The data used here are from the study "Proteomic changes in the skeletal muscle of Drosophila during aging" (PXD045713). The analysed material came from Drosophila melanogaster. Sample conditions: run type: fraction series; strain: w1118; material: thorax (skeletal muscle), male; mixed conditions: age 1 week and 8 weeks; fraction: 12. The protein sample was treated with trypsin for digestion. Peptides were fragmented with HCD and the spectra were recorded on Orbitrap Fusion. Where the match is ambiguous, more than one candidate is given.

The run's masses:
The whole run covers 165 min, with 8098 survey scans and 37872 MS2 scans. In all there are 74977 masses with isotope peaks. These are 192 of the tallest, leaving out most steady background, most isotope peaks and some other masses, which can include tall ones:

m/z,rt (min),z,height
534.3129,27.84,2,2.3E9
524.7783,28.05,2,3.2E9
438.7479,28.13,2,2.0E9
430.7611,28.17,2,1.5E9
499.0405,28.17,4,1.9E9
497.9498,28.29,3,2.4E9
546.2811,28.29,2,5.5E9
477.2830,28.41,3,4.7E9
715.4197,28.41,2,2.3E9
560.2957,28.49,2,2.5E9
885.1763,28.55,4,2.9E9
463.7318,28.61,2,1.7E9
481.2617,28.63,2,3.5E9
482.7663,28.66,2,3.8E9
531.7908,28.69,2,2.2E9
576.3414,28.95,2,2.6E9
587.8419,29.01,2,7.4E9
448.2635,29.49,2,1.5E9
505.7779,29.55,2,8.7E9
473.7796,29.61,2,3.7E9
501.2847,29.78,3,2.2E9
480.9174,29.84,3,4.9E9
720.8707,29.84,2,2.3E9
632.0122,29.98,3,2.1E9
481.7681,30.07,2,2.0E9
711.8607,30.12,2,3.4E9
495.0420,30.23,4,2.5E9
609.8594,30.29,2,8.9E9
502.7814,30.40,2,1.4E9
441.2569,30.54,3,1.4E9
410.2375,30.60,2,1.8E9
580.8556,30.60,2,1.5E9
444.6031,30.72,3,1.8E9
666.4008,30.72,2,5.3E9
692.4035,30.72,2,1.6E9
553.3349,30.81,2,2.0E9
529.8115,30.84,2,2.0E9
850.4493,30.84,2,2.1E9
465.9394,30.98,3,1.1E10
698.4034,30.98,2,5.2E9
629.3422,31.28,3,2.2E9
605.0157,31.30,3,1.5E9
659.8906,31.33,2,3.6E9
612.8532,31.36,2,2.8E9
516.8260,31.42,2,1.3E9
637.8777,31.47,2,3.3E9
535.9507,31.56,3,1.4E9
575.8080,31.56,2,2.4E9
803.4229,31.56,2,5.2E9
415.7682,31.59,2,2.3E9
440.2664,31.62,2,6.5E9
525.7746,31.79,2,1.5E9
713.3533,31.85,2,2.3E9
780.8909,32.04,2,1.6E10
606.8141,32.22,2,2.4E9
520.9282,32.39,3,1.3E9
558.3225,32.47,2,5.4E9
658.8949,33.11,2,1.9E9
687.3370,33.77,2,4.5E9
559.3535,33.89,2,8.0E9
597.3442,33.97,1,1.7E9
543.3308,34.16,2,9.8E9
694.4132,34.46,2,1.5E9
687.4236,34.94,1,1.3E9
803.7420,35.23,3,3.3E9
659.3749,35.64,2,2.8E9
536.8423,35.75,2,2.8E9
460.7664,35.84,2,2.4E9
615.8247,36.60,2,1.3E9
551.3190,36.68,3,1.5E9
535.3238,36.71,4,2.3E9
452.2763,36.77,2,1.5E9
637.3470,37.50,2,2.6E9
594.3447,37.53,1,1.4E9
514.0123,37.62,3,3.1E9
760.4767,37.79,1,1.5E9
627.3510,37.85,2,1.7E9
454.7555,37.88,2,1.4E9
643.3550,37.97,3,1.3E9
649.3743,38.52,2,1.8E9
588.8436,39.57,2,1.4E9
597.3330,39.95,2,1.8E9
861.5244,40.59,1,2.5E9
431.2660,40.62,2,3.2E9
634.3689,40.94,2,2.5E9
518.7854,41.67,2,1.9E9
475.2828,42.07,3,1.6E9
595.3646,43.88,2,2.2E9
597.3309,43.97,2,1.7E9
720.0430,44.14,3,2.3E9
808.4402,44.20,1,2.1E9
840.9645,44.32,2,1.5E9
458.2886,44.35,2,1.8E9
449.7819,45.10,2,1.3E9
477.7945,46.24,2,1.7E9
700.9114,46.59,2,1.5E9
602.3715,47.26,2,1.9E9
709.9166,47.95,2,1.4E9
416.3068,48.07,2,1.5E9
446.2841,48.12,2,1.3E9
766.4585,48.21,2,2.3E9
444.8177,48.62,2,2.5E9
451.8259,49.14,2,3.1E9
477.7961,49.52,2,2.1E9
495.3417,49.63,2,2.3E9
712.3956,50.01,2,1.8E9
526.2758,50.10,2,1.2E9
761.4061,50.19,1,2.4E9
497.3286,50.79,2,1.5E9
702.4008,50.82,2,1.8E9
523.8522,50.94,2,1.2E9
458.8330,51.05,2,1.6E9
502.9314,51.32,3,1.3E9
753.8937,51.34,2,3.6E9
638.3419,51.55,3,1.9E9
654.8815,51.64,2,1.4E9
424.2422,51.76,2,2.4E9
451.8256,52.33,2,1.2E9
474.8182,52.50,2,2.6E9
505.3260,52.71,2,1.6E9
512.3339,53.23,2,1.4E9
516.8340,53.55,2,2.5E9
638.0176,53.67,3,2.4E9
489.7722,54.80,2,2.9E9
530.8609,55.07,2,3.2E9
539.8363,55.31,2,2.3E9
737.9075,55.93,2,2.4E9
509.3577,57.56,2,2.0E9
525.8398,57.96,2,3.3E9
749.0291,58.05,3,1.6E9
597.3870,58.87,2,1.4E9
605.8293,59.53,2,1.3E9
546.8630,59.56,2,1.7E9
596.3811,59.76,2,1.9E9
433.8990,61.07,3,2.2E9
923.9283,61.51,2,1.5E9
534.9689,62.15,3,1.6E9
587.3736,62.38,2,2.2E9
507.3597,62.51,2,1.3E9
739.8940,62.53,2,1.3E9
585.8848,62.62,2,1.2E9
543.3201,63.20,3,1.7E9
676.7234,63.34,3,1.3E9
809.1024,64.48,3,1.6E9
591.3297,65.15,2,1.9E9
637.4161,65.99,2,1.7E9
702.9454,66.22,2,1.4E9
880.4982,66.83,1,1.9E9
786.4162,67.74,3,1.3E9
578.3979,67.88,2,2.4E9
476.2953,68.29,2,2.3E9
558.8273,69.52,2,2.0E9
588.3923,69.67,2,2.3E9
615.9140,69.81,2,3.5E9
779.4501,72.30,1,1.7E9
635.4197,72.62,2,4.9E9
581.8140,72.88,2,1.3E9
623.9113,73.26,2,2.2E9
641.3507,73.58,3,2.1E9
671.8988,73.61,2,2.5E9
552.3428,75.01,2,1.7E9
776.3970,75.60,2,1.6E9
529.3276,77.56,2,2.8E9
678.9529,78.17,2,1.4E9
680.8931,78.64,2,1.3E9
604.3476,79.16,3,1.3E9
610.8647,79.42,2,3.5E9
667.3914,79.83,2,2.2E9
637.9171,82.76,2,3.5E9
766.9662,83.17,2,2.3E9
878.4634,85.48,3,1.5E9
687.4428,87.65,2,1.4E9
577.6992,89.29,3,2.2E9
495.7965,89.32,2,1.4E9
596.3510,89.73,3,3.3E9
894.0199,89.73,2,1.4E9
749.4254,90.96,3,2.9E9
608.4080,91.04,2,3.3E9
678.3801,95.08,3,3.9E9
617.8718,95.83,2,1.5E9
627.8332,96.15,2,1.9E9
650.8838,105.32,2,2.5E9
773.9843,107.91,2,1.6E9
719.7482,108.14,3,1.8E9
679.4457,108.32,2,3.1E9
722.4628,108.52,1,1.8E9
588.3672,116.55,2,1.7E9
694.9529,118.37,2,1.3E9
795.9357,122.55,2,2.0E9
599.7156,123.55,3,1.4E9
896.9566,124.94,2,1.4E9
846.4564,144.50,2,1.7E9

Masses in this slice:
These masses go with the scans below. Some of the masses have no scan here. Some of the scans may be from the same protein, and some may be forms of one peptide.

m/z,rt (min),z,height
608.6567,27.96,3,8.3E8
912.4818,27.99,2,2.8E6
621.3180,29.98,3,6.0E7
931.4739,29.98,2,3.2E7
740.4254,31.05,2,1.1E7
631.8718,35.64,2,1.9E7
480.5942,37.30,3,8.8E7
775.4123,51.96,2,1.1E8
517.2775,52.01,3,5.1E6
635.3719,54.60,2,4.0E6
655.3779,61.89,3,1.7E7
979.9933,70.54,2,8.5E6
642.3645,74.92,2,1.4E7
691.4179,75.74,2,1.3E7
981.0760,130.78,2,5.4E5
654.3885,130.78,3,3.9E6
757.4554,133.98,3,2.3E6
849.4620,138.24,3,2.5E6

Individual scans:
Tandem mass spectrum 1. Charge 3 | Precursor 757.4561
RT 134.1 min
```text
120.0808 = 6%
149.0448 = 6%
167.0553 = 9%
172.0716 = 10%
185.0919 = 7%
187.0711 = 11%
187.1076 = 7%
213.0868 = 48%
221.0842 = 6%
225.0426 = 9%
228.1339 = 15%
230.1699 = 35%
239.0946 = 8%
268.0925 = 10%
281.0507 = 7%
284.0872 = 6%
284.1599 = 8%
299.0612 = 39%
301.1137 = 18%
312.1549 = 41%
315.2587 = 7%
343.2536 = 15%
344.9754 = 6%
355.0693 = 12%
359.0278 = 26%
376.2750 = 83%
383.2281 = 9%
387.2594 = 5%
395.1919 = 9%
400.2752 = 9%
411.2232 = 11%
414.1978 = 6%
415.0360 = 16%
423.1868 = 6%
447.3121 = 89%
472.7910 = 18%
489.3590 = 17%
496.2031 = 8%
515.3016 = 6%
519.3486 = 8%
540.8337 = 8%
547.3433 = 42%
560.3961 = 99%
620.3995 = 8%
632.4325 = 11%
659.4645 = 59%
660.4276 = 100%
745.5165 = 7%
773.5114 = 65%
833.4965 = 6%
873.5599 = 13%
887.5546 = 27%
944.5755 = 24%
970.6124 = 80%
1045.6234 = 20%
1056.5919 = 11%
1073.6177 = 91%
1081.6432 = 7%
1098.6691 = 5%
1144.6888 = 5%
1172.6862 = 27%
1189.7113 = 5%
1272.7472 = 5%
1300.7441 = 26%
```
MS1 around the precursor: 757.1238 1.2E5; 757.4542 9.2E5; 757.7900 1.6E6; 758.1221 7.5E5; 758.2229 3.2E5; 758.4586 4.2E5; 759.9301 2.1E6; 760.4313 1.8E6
Candidates, best first:
1. (tmt)-IGFLINGEVQPDVVLAK(tmt): 0.99
Matched peaks: immonium F 120.0808 | internal NG 172.0716 | internal PD-CO 185.0919 | internal GE 187.0711 | internal PD 213.0868 | internal IN 228.1339 | intact tag 230.1699 | internal NGE 301.1137 | internal PDV 312.1549 | a1 315.2587 | b1 343.2536 | y1 376.2750 | b2 400.2752 | internal PDVV 411.2232 | internal INGE 414.1978 | y2 447.3121 | a3 519.3486 | y8-H2O++ 540.8337 | b3 547.3433 | y3 560.3961 | a4 632.4325 | y4 659.4645 | b4 660.4276 | a5 745.5165 | b5 773.5114 | y6 873.5599 | b6 887.5546 | b7 944.5755 | y7 970.6124 | a8 1045.6234 | b8-NH3 1056.5919 | b8 1073.6177 | y8-NH3 1081.6432 | y8 1098.6691 | a9 1144.6888 | b9 1172.6862 | a10 1272.7472 | b10 1300.7441

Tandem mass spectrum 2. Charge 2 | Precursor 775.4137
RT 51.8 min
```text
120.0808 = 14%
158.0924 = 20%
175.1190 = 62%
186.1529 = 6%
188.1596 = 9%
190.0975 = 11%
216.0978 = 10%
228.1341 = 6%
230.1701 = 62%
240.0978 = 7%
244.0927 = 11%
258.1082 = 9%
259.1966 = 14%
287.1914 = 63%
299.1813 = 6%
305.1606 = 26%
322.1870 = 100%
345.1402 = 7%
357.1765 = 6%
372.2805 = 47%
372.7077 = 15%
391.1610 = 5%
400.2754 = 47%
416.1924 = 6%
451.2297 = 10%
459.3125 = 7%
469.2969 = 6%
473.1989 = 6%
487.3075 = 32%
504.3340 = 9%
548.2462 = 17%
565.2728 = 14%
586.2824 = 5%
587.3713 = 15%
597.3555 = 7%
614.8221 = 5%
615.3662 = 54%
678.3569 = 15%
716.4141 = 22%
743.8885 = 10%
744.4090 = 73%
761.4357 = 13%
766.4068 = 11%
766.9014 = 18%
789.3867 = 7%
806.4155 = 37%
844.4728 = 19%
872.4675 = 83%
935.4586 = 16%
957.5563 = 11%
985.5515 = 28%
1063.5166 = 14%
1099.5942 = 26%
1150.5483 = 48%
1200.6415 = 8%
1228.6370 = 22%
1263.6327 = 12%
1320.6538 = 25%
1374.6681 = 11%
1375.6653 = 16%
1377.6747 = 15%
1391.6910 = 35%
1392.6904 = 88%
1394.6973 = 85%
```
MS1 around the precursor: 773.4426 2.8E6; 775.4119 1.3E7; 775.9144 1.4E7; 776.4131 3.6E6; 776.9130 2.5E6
Candidates, best first:
1. (tmt)-GISQEQLNEFR: 0.99
Matched peaks: immonium F 120.0808 | y1-NH3 158.0924 | y1 175.1190 | internal SQ 216.0978 | internal LN 228.1341 | intact tag 230.1701 | internal QE-H2O 240.0978 | internal NE 244.0927 | internal QE 258.1082 | a1 259.1966 | b1 287.1914 | y2-NH3 305.1606 | y2 322.1870 | internal SQE 345.1402 | internal LNE 357.1765 | a2 372.2805 | internal NEF 391.1610 | b2 400.2754 | y3 451.2297 | a3 459.3125 | b3-H2O 469.2969 | internal SQEQ 473.1989 | b3 487.3075 | y4-NH3 548.2462 | y4 565.2728 | a4 587.3713 | b4-H2O 597.3555 | b4 615.3662 | y5 678.3569 | a5 716.4141 | b5 744.4090 | prec-H2O++ 766.4068 | prec-NH3++ 766.9014 | y6-NH3 789.3867 | y6 806.4155 | a6 844.4728 | b6 872.4675 | y7 935.4586 | a7 957.5563 | b7 985.5515 | y8 1063.5166 | b8 1099.5942 | y9 1150.5483 | a9 1200.6415 | b9 1228.6370 | y10 1263.6327

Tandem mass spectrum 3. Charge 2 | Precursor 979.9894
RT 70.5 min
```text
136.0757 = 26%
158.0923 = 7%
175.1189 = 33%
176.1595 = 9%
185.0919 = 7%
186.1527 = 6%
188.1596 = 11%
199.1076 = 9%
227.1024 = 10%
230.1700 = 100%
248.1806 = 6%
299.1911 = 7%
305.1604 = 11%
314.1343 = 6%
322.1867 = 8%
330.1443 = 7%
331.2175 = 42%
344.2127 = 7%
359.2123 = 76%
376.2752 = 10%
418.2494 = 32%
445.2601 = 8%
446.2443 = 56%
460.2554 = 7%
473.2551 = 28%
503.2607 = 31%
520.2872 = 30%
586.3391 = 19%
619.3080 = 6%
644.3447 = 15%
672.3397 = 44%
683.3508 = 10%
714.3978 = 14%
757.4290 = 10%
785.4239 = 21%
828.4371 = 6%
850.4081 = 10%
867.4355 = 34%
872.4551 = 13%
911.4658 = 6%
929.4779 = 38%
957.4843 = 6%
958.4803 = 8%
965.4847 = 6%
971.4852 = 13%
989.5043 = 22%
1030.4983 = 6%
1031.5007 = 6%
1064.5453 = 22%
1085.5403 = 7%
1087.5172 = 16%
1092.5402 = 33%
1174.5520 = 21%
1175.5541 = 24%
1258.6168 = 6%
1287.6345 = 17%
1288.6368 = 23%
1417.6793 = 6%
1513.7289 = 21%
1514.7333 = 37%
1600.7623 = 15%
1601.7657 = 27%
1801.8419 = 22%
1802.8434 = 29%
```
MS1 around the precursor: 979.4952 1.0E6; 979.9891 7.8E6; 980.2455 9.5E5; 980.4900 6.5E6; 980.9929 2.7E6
Candidates, best first:
1. (tmt)-ESPELSGYPSYPTFR: 0.99
Matched peaks: immonium Y 136.0757 | y1-NH3 158.0923 | y1 175.1189 | internal SP 185.0919 | internal PT 199.1076 | internal PE 227.1024 | intact tag 230.1700 | y2-NH3 305.1604 | internal SPE 314.1343 | y2 322.1867 | a1 331.2175 | b1 359.2123 | a2 418.2494 | b2 446.2443 | y4-NH3 503.2607 | y4 520.2872 | a4 644.3447 | b4 672.3397 | y5 683.3508 | a5 757.4290 | b5 785.4239 | y7-NH3 850.4081 | y7 867.4355 | b6 872.4551 | b7-H2O 911.4658 | b7 929.4779 | y8 1030.4983 | y8 M+1 1031.5007 | a8 1064.5453 | y9 1087.5172 | b8 1092.5402 | y10 1174.5520 | y10 M+1 1175.5541 | b10-H2O 1258.6168 | y11 1287.6345 | y11 M+1 1288.6368 | y13 1513.7289 | y13 M+1 1514.7333 | y14 1600.7623 | y14 M+1 1601.7657

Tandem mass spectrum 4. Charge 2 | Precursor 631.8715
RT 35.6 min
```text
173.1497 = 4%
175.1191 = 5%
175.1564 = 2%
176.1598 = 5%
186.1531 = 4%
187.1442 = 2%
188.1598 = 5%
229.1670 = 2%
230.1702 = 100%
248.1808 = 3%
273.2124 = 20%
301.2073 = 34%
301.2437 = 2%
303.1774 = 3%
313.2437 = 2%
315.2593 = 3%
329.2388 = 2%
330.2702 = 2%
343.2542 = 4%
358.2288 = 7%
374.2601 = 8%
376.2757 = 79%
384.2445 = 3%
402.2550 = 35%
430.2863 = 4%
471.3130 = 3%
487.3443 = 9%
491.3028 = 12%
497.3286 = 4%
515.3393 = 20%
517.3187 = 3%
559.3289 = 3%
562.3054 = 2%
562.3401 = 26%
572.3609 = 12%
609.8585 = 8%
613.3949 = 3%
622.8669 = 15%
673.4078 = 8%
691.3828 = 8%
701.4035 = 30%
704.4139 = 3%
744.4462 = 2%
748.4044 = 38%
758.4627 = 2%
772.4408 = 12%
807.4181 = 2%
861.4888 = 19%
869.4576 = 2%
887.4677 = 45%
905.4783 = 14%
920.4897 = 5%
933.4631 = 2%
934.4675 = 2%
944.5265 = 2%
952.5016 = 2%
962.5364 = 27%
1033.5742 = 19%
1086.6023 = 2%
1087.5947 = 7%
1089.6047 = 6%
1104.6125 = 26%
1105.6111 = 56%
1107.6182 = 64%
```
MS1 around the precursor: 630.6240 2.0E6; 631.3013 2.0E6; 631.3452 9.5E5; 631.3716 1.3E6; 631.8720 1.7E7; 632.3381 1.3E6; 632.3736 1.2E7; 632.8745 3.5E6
Candidates, best first:
1. (tmt)-ATLGEADK(tmt): 0.99
Matched peaks: intact tag 230.1702 | a1 273.2124 | b1 301.2073 | a2 374.2601 | y1 376.2757 | b2-H2O 384.2445 | b2 402.2550 | a3 487.3443 | y2 491.3028 | b3-H2O 497.3286 | b3 515.3393 | y3 562.3401 | b4 572.3609 | prec-H2O++ 622.8669 | a5 673.4078 | y4 691.3828 | b5 701.4035 | a6 744.4462 | y5 748.4044 | b6 772.4408 | y6 861.4888 | b7-H2O 869.4576 | b7 887.4677 | y7-H2O 944.5265 | y7 962.5364

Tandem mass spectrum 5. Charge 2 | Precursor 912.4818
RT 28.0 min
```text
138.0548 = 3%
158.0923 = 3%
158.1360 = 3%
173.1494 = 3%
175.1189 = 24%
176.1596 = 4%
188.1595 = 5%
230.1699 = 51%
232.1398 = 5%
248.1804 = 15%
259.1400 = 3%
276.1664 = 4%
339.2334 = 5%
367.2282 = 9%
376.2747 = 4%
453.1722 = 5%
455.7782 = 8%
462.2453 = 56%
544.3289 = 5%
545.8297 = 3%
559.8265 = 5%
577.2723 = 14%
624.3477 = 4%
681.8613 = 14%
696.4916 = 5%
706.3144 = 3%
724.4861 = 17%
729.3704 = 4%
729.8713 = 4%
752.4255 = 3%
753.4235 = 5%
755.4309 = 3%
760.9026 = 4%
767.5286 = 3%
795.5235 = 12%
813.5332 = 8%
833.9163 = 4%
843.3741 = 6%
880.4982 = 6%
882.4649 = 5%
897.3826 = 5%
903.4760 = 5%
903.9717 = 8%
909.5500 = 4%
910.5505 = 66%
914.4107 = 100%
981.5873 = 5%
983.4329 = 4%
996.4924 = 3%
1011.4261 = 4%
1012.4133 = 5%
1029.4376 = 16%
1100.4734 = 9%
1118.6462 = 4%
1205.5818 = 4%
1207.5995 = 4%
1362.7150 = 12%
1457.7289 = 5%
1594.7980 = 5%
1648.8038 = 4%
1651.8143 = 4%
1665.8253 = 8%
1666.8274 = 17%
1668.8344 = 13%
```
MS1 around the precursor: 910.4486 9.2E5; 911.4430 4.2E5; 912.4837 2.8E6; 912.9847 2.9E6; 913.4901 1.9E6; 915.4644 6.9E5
Candidates, best first:
1. (tmt)-HK(tmt)ADAHEDWTR: 0.99
Matched peaks: y1-NH3 158.0923 | y1 175.1189 | intact tag 230.1699 | y2-NH3 259.1400 | y2 276.1664 | a1 339.2334 | b1 367.2282 | internal DAHE 453.1722 | y3 462.2453 | internal K(tmt)AD 544.3289 | b6++ 559.8265 | y4 577.2723 | b7++ 624.3477 | b8++ 681.8613 | a2 696.4916 | y5 706.3144 | b2 724.4861 | y10++ 729.3704 | y10++ M+1 729.8713 | a3 767.5286 | b3 795.5235 | y6 843.3741 | y7-NH3 897.3826 | prec-H2O++ 903.4760 | prec-NH3++ 903.9717 | b4 910.5505 | y7 914.4107 | b5 981.5873 | y8-H2O 1011.4261 | y8-NH3 1012.4133 | y8 1029.4376 | y9 1100.4734 | b6 1118.6462 | b8 1362.7150 | y10 1457.7289

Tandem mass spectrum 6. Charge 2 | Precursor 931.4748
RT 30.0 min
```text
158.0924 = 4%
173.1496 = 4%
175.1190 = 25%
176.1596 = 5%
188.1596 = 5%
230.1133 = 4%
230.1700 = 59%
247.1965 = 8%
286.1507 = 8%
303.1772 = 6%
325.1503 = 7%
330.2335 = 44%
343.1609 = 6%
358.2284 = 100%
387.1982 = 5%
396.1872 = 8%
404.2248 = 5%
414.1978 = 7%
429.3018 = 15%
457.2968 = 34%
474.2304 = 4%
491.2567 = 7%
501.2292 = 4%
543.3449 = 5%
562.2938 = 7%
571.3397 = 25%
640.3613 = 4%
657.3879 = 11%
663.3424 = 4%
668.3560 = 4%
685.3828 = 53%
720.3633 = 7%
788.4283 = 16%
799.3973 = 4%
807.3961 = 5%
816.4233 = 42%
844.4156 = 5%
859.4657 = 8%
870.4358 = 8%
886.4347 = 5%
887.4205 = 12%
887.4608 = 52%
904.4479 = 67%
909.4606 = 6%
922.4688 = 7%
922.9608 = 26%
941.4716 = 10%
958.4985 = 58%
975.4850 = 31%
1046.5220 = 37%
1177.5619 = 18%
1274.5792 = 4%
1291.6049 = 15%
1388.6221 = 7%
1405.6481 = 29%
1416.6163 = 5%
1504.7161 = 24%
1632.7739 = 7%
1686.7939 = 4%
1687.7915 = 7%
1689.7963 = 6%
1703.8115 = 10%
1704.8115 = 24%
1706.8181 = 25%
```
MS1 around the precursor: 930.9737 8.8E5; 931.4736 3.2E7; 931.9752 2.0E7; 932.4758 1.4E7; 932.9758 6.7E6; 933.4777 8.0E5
Candidates, best first:
1. (tmt)-QVNNMAAPSGTASTQR: 0.99
Matched peaks: y1-NH3 158.0924 | y1 175.1190 | internal TQ 230.1133 | intact tag 230.1700 | y2-NH3 286.1507 | y2 303.1772 | a1 330.2335 | internal PSGT 343.1609 | b1 358.2284 | y3-NH3 387.1982 | y3 404.2248 | internal PSGTA 414.1978 | a2 429.3018 | b2 457.2968 | y4-NH3 474.2304 | y4 491.2567 | internal PSGTAS 501.2292 | a3 543.3449 | y5 562.2938 | b3 571.3397 | a4 657.3879 | y6 663.3424 | b4-NH3 668.3560 | b4 685.3828 | y7 720.3633 | a5 788.4283 | b5-NH3 799.3973 | y8 807.3961 | b5 816.4233 | a6 859.4657 | b6-NH3 870.4358 | y9-H2O 886.4347 | y9-NH3 887.4205 | b6 887.4608 | y9 904.4479 | prec-H2O++ 922.4688 | prec-NH3++ 922.9608 | b7-NH3 941.4716 | b7 958.4985 | y10 975.4850 | y11 1046.5220 | y12 1177.5619 | y13-NH3 1274.5792 | y13 1291.6049 | y14-NH3 1388.6221 | y14 1405.6481 | y15 1504.7161

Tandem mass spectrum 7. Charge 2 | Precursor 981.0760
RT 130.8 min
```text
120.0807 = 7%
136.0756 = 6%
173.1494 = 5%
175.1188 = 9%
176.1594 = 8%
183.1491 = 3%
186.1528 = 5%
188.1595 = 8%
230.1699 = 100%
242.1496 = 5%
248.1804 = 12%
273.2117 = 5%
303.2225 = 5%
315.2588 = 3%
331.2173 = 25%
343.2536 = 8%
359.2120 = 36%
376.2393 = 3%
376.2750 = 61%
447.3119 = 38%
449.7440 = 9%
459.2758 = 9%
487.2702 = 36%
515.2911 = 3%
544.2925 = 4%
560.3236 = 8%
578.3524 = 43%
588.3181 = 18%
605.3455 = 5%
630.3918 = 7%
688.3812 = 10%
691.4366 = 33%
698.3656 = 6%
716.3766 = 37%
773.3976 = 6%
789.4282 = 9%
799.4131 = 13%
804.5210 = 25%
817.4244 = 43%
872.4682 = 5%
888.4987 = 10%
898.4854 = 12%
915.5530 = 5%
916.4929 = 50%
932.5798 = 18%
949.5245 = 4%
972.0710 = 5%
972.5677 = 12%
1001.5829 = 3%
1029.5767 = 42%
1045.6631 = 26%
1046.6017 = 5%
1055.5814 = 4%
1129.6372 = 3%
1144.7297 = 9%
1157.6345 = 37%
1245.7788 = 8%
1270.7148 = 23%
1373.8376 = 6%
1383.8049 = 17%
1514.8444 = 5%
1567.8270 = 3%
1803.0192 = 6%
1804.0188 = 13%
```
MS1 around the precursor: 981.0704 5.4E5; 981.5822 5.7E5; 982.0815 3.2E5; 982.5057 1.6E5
Candidates, best first:
1. (tmt)-EQTQTVLQLLMAK(tmt): 0.99
Matched peaks: intact tag 230.1699 | internal LQ 242.1496 | a1 331.2173 | b1 359.2120 | y1 376.2750 | y2 447.3119 | a2 459.2758 | b2 487.2702 | a3 560.3236 | y3 578.3524 | b3 588.3181 | a4 688.3812 | y4 691.4366 | b4-H2O 698.3656 | b4 716.3766 | a5 789.4282 | b5-H2O 799.4131 | y5 804.5210 | b5 817.4244 | a6 888.4987 | b6-H2O 898.4854 | y6-NH3 915.5530 | b6 916.4929 | y6 932.5798 | prec-H2O++ 972.0710 | prec-NH3++ 972.5677 | a7 1001.5829 | b7 1029.5767 | y7 1045.6631 | a8 1129.6372 | y8 1144.7297 | b8 1157.6345 | y9 1245.7788 | b9 1270.7148 | y10 1373.8376 | b10 1383.8049 | b11 1514.8444

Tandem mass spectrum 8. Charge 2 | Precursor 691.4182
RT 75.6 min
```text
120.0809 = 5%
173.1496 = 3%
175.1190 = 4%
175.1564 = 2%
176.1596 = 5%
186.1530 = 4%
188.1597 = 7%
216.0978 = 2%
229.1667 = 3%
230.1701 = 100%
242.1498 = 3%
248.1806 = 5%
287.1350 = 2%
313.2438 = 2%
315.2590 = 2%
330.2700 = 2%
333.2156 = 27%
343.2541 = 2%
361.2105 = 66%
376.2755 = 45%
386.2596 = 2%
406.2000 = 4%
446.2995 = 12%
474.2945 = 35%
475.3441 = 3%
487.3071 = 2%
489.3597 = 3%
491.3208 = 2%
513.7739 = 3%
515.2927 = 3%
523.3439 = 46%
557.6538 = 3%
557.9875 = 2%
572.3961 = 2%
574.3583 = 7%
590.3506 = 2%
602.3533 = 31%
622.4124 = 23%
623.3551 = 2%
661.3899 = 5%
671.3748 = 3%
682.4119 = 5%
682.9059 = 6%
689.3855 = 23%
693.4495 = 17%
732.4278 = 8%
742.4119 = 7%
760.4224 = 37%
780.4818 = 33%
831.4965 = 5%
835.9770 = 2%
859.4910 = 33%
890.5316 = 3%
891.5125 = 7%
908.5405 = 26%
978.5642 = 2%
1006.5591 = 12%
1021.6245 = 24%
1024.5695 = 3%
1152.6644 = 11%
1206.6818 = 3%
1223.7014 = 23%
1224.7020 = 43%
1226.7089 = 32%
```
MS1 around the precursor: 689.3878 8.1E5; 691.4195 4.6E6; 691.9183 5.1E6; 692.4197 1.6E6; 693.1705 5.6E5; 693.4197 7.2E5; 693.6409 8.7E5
Candidates, best first:
1. (tmt)-MIQSAVFK(tmt): 0.99
Matched peaks: immonium F 120.0809 | internal QS 216.0978 | intact tag 230.1701 | internal IQ 242.1498 | internal QSA 287.1350 | a1 333.2156 | b1 361.2105 | y1 376.2755 | a2 446.2995 | b2 474.2945 | y2 523.3439 | a3 574.3583 | b3 602.3533 | y3 622.4124 | a4 661.3899 | b4-H2O 671.3748 | prec-H2O++ 682.4119 | prec-NH3++ 682.9059 | b4 689.3855 | y4 693.4495 | a5 732.4278 | b5-H2O 742.4119 | b5 760.4224 | y5 780.4818 | a6 831.4965 | b6 859.4910 | y6-H2O 890.5316 | y6-NH3 891.5125 | y6 908.5405 | a7 978.5642 | b7 1006.5591 | y7 1021.6245

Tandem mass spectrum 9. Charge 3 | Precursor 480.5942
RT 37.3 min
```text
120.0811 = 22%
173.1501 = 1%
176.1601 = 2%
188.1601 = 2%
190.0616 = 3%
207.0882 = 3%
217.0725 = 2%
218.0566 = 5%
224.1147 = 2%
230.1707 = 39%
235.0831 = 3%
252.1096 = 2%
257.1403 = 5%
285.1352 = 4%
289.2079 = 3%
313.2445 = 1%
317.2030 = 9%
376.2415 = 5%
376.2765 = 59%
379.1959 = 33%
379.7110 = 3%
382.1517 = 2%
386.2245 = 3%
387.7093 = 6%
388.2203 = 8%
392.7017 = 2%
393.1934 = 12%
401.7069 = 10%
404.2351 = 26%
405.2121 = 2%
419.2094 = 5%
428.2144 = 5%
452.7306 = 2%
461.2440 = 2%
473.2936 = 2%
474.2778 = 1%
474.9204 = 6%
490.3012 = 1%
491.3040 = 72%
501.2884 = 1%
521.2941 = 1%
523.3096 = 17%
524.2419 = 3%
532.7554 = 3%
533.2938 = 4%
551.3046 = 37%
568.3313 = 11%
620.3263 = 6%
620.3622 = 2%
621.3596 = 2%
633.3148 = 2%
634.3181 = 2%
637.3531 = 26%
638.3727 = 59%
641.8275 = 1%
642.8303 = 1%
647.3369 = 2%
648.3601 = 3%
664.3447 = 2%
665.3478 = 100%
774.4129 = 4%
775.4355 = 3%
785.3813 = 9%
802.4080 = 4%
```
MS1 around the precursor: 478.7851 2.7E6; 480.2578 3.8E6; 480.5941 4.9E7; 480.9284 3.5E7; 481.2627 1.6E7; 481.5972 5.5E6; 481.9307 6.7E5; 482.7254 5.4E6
Candidates, best first:
1. (tmt)-SSFNHFDK(tmt): 0.99
Matched peaks: immonium F 120.0811 | internal NH-CO 224.1147 | intact tag 230.1707 | internal NH 252.1096 | internal HF-CO 257.1403 | internal HF 285.1352 | a1 289.2079 | b1 317.2030 | a2 376.2415 | y1 376.2765 | y4-NH3++ 379.7110 | b2-H2O 386.2245 | y4++ 388.2203 | b5-H2O++ 392.7017 | b5-NH3++ 393.1934 | b5++ 401.7069 | b2 404.2351 | y2-H2O 473.2936 | y2-NH3 474.2778 | prec-NH3+++ 474.9204 | y2 491.3040 | a3 523.3096 | b7-NH3++ 524.2419 | b7++ 532.7554 | b3-H2O 533.2938 | b3 551.3046 | y3-H2O 620.3622 | a4 637.3531 | y3 638.3727 | b4-H2O 647.3369 | b4 665.3478 | a5 774.4129 | y4 775.4355 | b5-NH3 785.3813 | b5 802.4080

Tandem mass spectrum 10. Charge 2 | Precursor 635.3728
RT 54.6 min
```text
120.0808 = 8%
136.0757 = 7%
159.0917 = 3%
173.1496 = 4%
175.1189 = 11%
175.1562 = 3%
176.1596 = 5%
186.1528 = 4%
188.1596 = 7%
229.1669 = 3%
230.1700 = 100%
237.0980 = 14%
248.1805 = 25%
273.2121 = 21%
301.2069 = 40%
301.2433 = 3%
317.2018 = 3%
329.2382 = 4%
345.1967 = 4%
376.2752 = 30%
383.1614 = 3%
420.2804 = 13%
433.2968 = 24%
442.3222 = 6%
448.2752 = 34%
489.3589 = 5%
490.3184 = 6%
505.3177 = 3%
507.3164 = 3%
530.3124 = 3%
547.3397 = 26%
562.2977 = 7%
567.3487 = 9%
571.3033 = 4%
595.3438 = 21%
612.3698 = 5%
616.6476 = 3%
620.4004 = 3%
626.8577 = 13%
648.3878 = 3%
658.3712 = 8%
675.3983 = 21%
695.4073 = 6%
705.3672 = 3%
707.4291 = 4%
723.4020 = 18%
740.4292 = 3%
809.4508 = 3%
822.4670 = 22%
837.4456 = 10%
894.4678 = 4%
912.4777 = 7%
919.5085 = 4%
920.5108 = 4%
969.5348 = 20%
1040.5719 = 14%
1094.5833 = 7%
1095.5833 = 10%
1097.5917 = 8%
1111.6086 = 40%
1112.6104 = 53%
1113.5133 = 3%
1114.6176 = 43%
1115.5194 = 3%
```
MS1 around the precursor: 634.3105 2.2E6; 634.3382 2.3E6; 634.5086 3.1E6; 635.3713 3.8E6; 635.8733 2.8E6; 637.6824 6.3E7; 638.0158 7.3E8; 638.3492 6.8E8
Candidates, best first:
1. (tmt)-AFFQNGK(tmt): 0.99
Matched peaks: immonium F 120.0808 | intact tag 230.1700 | a1 273.2121 | b1 301.2069 | y1 376.2752 | a2 420.2804 | y2 433.2968 | b2 448.2752 | y3-NH3 530.3124 | y3 547.3397 | a3 567.3487 | b3 595.3438 | prec-NH3++ 626.8577 | y4-NH3 658.3712 | y4 675.3983 | a4 695.4073 | b4 723.4020 | a5 809.4508 | y5 822.4670 | b5 837.4456 | b6 894.4678 | y6 969.5348

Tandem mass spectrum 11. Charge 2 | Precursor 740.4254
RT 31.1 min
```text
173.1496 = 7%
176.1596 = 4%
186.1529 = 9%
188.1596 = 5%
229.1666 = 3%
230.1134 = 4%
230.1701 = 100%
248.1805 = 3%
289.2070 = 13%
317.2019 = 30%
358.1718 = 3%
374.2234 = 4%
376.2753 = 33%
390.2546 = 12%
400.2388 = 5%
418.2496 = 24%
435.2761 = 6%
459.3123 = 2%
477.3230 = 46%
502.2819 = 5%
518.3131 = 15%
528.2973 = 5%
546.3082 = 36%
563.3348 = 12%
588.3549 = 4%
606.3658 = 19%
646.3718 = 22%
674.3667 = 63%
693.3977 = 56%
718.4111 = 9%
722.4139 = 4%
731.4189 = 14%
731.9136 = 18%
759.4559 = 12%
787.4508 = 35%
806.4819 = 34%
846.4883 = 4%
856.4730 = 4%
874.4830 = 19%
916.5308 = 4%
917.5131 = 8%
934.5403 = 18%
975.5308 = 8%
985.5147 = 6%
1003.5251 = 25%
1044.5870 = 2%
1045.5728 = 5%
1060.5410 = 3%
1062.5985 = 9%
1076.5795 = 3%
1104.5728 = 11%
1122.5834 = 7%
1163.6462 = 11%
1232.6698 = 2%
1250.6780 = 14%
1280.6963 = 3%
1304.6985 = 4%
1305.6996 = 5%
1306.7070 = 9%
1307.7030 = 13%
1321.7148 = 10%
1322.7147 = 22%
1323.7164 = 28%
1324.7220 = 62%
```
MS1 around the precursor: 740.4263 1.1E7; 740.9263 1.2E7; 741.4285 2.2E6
Candidates, best first:
1. (tmt)-STQQLSETK(tmt): 0.99
Matched peaks: internal TQ 230.1134 | intact tag 230.1701 | a1 289.2070 | b1 317.2019 | internal TQQ 358.1718 | y1 376.2753 | a2 390.2546 | b2-H2O 400.2388 | b2 418.2496 | y2-H2O 459.3123 | y2 477.3230 | a3 518.3131 | b3-H2O 528.2973 | b3 546.3082 | y3-H2O 588.3549 | y3 606.3658 | a4 646.3718 | b4 674.3667 | y4 693.3977 | prec-H2O++ 731.4189 | prec-NH3++ 731.9136 | a5 759.4559 | b5 787.4508 | y5 806.4819 | a6 846.4883 | b6-H2O 856.4730 | b6 874.4830 | y6-H2O 916.5308 | y6-NH3 917.5131 | y6 934.5403 | a7 975.5308 | b7-H2O 985.5147 | b7 1003.5251 | y7-H2O 1044.5870 | y7-NH3 1045.5728 | y7 1062.5985 | a8 1076.5795 | b8 1104.5728 | y8 1163.6462

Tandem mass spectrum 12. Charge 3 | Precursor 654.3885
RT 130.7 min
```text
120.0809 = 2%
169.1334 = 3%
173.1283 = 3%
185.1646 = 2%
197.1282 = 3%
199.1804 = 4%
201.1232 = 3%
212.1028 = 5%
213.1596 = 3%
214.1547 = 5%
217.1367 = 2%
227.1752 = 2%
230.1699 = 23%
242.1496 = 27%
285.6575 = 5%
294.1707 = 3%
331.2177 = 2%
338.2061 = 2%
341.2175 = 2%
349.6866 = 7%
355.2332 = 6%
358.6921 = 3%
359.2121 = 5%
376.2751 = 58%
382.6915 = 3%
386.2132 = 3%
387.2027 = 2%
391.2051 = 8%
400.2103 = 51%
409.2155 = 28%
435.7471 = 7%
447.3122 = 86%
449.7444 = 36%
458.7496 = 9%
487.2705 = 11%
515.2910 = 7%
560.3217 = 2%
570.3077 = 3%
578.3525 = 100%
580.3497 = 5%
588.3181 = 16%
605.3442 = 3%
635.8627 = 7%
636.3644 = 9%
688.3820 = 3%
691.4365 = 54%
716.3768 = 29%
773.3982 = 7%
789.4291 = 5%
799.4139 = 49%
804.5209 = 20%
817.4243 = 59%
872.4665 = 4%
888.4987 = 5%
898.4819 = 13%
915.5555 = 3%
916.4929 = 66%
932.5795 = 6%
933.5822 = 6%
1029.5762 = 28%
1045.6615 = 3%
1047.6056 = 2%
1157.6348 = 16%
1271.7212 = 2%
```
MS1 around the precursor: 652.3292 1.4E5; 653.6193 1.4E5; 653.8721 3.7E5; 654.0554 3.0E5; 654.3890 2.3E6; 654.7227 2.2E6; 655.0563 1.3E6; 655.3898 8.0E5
Same neutral mass as scan 7, in a different charge state and at about the same time. The peaks in common include that scan's b8, y1, y2, y3, y4, y5, y6 and y7.
Candidates, best first:
1. (tmt)-EQTQTVLQLLMAK(tmt): 0.99
Matched peaks: internal TV-CO 173.1283 | internal VL-CO 185.1646 | internal LL-CO 199.1804 | internal TV 201.1232 | internal VL 213.1596 | internal LQ-CO 214.1547 | internal LL 227.1752 | intact tag 230.1699 | internal LQ 242.1496 | a1 331.2177 | internal VLQ 341.2175 | internal LQL 355.2332 | b1 359.2121 | y1 376.2751 | y2 447.3122 | b2 487.2705 | a3 560.3217 | b3-H2O 570.3077 | y3 578.3525 | b3 588.3181 | a4 688.3820 | y4 691.4365 | b4 716.3768 | a5 789.4291 | b5-H2O 799.4139 | y5 804.5209 | b5 817.4243 | a6 888.4987 | b6-H2O 898.4819 | y6-NH3 915.5555 | b6 916.4929 | y6 932.5795 | y6 M+1 933.5822 | b7 1029.5762 | y7 1045.6615 | b8 1157.6348

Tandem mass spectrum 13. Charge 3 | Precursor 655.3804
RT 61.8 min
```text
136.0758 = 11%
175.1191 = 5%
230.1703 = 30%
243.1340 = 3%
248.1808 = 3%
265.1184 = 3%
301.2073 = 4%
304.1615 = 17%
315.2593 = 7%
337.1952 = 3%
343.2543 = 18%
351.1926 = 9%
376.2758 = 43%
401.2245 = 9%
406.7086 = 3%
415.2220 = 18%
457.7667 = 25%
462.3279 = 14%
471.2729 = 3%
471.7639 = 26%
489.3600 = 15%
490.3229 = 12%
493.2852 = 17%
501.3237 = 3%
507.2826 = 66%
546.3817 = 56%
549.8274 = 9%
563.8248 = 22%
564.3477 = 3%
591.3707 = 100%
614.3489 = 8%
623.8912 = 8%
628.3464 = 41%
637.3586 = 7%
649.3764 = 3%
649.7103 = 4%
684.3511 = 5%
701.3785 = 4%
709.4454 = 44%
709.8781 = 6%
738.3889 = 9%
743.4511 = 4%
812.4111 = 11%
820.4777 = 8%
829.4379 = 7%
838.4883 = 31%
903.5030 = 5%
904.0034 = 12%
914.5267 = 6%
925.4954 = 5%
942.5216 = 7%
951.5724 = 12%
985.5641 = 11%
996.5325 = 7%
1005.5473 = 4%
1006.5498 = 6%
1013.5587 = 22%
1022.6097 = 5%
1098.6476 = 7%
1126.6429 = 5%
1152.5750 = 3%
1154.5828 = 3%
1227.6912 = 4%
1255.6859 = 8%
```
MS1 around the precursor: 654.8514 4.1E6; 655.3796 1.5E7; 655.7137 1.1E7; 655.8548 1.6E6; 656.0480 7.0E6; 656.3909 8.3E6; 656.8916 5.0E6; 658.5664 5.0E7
Candidates, best first:
1. (tmt)-ERGEQLAIEYGIK(tmt): 0.95
Matched peaks: immonium Y 136.0758 | intact tag 230.1703 | internal IE 243.1340 | b4++ 351.1926 | y1 376.2758 | b5-NH3++ 406.7086 | b5++ 415.2220 | b6++ 471.7639 | y2 489.3600 | b7++ 507.2826 | y3 546.3817 | b8++ 563.8248 | b9++ 628.3464 | prec-H2O+++ 649.3764 | prec-NH3+++ 649.7103 | b4-NH3 684.3511 | b4 701.3785 | y4 709.4454 | b10++ 709.8781 | b11++ 738.3889 | b5-NH3 812.4111 | y5-H2O 820.4777 | b5 829.4379 | y5 838.4883 | a6 914.5267 | b6-NH3 925.4954 | b6 942.5216 | y6 951.5724 | a7 985.5641 | b7-NH3 996.5325 | b7 1013.5587 | y7 1022.6097 | a8 1098.6476 | b8 1126.6429 | a9 1227.6912 | b9 1255.6859

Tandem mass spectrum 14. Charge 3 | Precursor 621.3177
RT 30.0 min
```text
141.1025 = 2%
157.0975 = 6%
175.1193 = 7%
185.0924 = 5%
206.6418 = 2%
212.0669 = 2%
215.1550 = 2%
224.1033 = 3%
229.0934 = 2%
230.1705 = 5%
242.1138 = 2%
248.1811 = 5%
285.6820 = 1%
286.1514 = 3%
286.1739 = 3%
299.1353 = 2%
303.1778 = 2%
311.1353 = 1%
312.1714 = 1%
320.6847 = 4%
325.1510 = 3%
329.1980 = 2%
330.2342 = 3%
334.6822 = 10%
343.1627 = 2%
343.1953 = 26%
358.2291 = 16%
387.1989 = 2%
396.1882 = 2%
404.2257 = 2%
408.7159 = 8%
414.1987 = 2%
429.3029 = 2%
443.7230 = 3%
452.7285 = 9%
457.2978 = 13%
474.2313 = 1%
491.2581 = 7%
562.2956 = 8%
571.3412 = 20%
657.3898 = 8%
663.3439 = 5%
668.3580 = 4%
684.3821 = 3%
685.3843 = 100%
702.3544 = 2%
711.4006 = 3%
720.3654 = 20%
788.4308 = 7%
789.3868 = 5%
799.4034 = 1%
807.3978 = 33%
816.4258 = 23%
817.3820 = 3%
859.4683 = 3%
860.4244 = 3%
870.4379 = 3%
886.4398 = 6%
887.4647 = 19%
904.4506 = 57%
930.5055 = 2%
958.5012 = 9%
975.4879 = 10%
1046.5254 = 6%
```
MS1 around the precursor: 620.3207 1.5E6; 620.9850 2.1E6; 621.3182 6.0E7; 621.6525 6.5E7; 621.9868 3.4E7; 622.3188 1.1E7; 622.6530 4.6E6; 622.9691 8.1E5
The same neutral mass as scan 6, at another charge and at about the same time. Recurring here: that scan's y4, y5, y6, y7, y8, y9, y10 and y11.
Candidates, best first:
1. (tmt)-QVNNMAAPSGTASTQR: 0.99
Matched peaks: internal PS-CO 157.0975 | y1 175.1193 | internal PS 185.0924 | internal PSG-H2O 224.1033 | internal NN 229.0934 | intact tag 230.1705 | internal PSG 242.1138 | y2-NH3 286.1514 | y2 303.1778 | a1 330.2342 | internal PSGT 343.1627 | b1 358.2291 | y3-NH3 387.1989 | y3 404.2257 | internal PSGTA 414.1987 | a2 429.3029 | y9-H2O++ 443.7230 | y9++ 452.7285 | b2 457.2978 | y4-NH3 474.2313 | y4 491.2581 | y5 562.2956 | b3 571.3412 | a4 657.3898 | y6 663.3439 | b4-NH3 668.3580 | b4 685.3843 | y7-H2O 702.3544 | y7 720.3654 | a5 788.4308 | y8-H2O 789.3868 | b5-NH3 799.4034 | y8 807.3978 | b5 816.4258 | a6 859.4683 | b6-NH3 870.4379 | y9-H2O 886.4398 | b6 887.4647 | y9 904.4506 | a7 930.5055 | b7 958.5012 | y10 975.4879 | y11 1046.5254

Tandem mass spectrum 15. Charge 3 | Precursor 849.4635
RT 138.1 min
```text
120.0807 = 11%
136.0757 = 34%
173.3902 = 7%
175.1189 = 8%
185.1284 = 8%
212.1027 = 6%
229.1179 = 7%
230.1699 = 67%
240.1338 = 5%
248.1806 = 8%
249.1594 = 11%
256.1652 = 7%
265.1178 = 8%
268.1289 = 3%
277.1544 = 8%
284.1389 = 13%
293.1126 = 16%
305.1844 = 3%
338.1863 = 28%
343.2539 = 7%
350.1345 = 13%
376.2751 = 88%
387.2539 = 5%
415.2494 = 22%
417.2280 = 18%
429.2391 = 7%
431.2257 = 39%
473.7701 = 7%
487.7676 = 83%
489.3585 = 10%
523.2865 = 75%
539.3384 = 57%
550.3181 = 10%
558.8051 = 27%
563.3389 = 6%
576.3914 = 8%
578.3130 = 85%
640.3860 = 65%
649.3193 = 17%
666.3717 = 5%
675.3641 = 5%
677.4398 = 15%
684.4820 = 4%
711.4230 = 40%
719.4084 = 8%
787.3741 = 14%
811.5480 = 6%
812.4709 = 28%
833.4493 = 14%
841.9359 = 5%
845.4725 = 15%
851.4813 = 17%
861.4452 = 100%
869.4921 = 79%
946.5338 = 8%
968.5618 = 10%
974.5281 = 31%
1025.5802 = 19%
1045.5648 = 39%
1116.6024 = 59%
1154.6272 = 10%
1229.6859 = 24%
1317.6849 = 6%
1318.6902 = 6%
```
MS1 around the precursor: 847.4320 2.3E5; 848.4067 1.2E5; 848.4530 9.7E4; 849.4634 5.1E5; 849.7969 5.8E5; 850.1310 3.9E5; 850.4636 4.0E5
Candidates, best first:
1. (tmt)-GQYPWLAALYEGVGTATYK(tmt): 0.99
Matched peaks: immonium Y 136.0757 | internal LA 185.1284 | intact tag 230.1699 | internal LY-CO 249.1594 | internal LAA 256.1652 | internal TY 265.1178 | internal LY 277.1544 | internal PW 284.1389 | internal YE 293.1126 | internal YEG 350.1345 | y1 376.2751 | a2 387.2539 | b2 415.2494 | y2 539.3384 | a3 550.3181 | b3 578.3130 | y3 640.3860 | b4 675.3641 | y4 711.4230 | y5 812.4709 | a5 833.4493 | y6-H2O 851.4813 | b5 861.4452 | y6 869.4921 | a6 946.5338 | y7 968.5618 | b6 974.5281 | y8 1025.5802 | b7 1045.5648 | b8 1116.6024 | y9 1154.6272 | b9 1229.6859 | y10 1317.6849 | y10 M+1 1318.6902

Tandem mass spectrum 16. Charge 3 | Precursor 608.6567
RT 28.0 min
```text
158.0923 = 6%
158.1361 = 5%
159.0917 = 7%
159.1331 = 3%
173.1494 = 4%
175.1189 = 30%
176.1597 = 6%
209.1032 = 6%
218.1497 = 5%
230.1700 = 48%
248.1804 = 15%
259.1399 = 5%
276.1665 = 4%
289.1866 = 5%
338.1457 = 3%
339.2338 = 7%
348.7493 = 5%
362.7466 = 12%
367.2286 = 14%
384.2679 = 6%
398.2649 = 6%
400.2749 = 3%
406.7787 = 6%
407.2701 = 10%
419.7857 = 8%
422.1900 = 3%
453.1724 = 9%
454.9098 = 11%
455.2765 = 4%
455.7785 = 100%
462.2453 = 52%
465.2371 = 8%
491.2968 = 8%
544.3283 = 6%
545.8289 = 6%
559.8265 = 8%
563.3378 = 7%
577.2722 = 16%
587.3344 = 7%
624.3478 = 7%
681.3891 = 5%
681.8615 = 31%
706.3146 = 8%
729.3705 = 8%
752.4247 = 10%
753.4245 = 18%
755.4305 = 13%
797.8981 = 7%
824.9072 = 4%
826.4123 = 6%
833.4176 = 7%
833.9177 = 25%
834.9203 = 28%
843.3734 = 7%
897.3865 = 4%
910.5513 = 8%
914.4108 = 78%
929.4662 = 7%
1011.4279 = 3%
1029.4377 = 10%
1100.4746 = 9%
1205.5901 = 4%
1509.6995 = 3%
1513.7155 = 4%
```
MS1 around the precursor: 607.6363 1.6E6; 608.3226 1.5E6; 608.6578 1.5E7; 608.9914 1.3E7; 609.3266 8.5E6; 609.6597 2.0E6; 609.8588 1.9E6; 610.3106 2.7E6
The same neutral mass as scan 5, at another charge and at about the same time. Shared peaks include that scan's y3, y4, y5, y6, y7, y8, y9 and y10++.
Candidates, best first:
1. (tmt)-HK(tmt)ADAHEDWTR: 0.99
Matched peaks: y1-NH3 158.0923 | immonium W 159.0917 | y1 175.1189 | internal AH 209.1032 | intact tag 230.1700 | y2-NH3 259.1399 | y2 276.1665 | internal AHE 338.1457 | a1 339.2338 | b2++ 362.7466 | b1 367.2286 | b3++ 398.2649 | y6++ 422.1900 | internal DAHE 453.1724 | b4++ 455.7785 | y3 462.2453 | b5++ 491.2968 | internal K(tmt)AD 544.3283 | b6++ 559.8265 | y4 577.2722 | b7++ 624.3478 | b8++ 681.8615 | y5 706.3146 | y10++ 729.3705 | y6 843.3734 | y7-NH3 897.3865 | b4 910.5513 | y7 914.4108 | y8-H2O 1011.4279 | y8 1029.4377 | y9 1100.4746

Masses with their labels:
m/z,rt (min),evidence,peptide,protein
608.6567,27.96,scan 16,(tmt)-HK(tmt)ADAHEDWTR,Actn
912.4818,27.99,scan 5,(tmt)-HK(tmt)ADAHEDWTR,Actn
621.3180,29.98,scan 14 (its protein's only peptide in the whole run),(tmt)-QVNNMAAPSGTASTQR,stnB (rests on one peptide)
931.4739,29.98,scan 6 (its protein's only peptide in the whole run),(tmt)-QVNNMAAPSGTASTQR,stnB (rests on one peptide)
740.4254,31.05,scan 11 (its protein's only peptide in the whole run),(tmt)-STQQLSETK(tmt),mRpL32 (rests on one peptide)
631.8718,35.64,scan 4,(tmt)-ATLGEADK(tmt),Actn
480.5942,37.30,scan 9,(tmt)-SSFNHFDK(tmt),Actn
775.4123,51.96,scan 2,(tmt)-GISQEQLNEFR,Actn
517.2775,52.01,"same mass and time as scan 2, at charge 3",(tmt)-GISQEQLNEFR,Actn
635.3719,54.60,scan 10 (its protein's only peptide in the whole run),(tmt)-AFFQNGK(tmt),GM02445p (Q9VXQ8) (rests on one peptide)
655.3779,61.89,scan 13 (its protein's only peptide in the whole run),(tmt)-ERGEQLAIEYGIK(tmt),Rab8 (rests on one peptide)
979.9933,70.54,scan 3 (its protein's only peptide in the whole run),(tmt)-ESPELSGYPSYPTFR,RH45234p (Q8SY78) (rests on one peptide)
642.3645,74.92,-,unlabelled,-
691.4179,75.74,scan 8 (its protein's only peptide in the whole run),(tmt)-MIQSAVFK(tmt),Srp54k (rests on one peptide)
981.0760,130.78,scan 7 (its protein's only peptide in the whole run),(tmt)-EQTQTVLQLLMAK(tmt),Ltn1 (rests on one peptide)
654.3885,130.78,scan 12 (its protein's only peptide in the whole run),(tmt)-EQTQTVLQLLMAK(tmt),Ltn1 (rests on one peptide)
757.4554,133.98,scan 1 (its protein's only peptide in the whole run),(tmt)-IGFLINGEVQPDVVLAK(tmt),Obp56d (rests on one peptide)
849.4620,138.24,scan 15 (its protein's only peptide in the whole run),(tmt)-GQYPWLAALYEGVGTATYK(tmt),BcDNA.GH08420 (Q9Y122) (rests on one peptide)

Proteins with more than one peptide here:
- Scans 2, 4, 5, 9 and 16: 4 peptides of Alpha-actinin, sarcomeric (Actn, P18091). These scans cover residues 433-443, 588-595 and 774-792 of its 924 residues.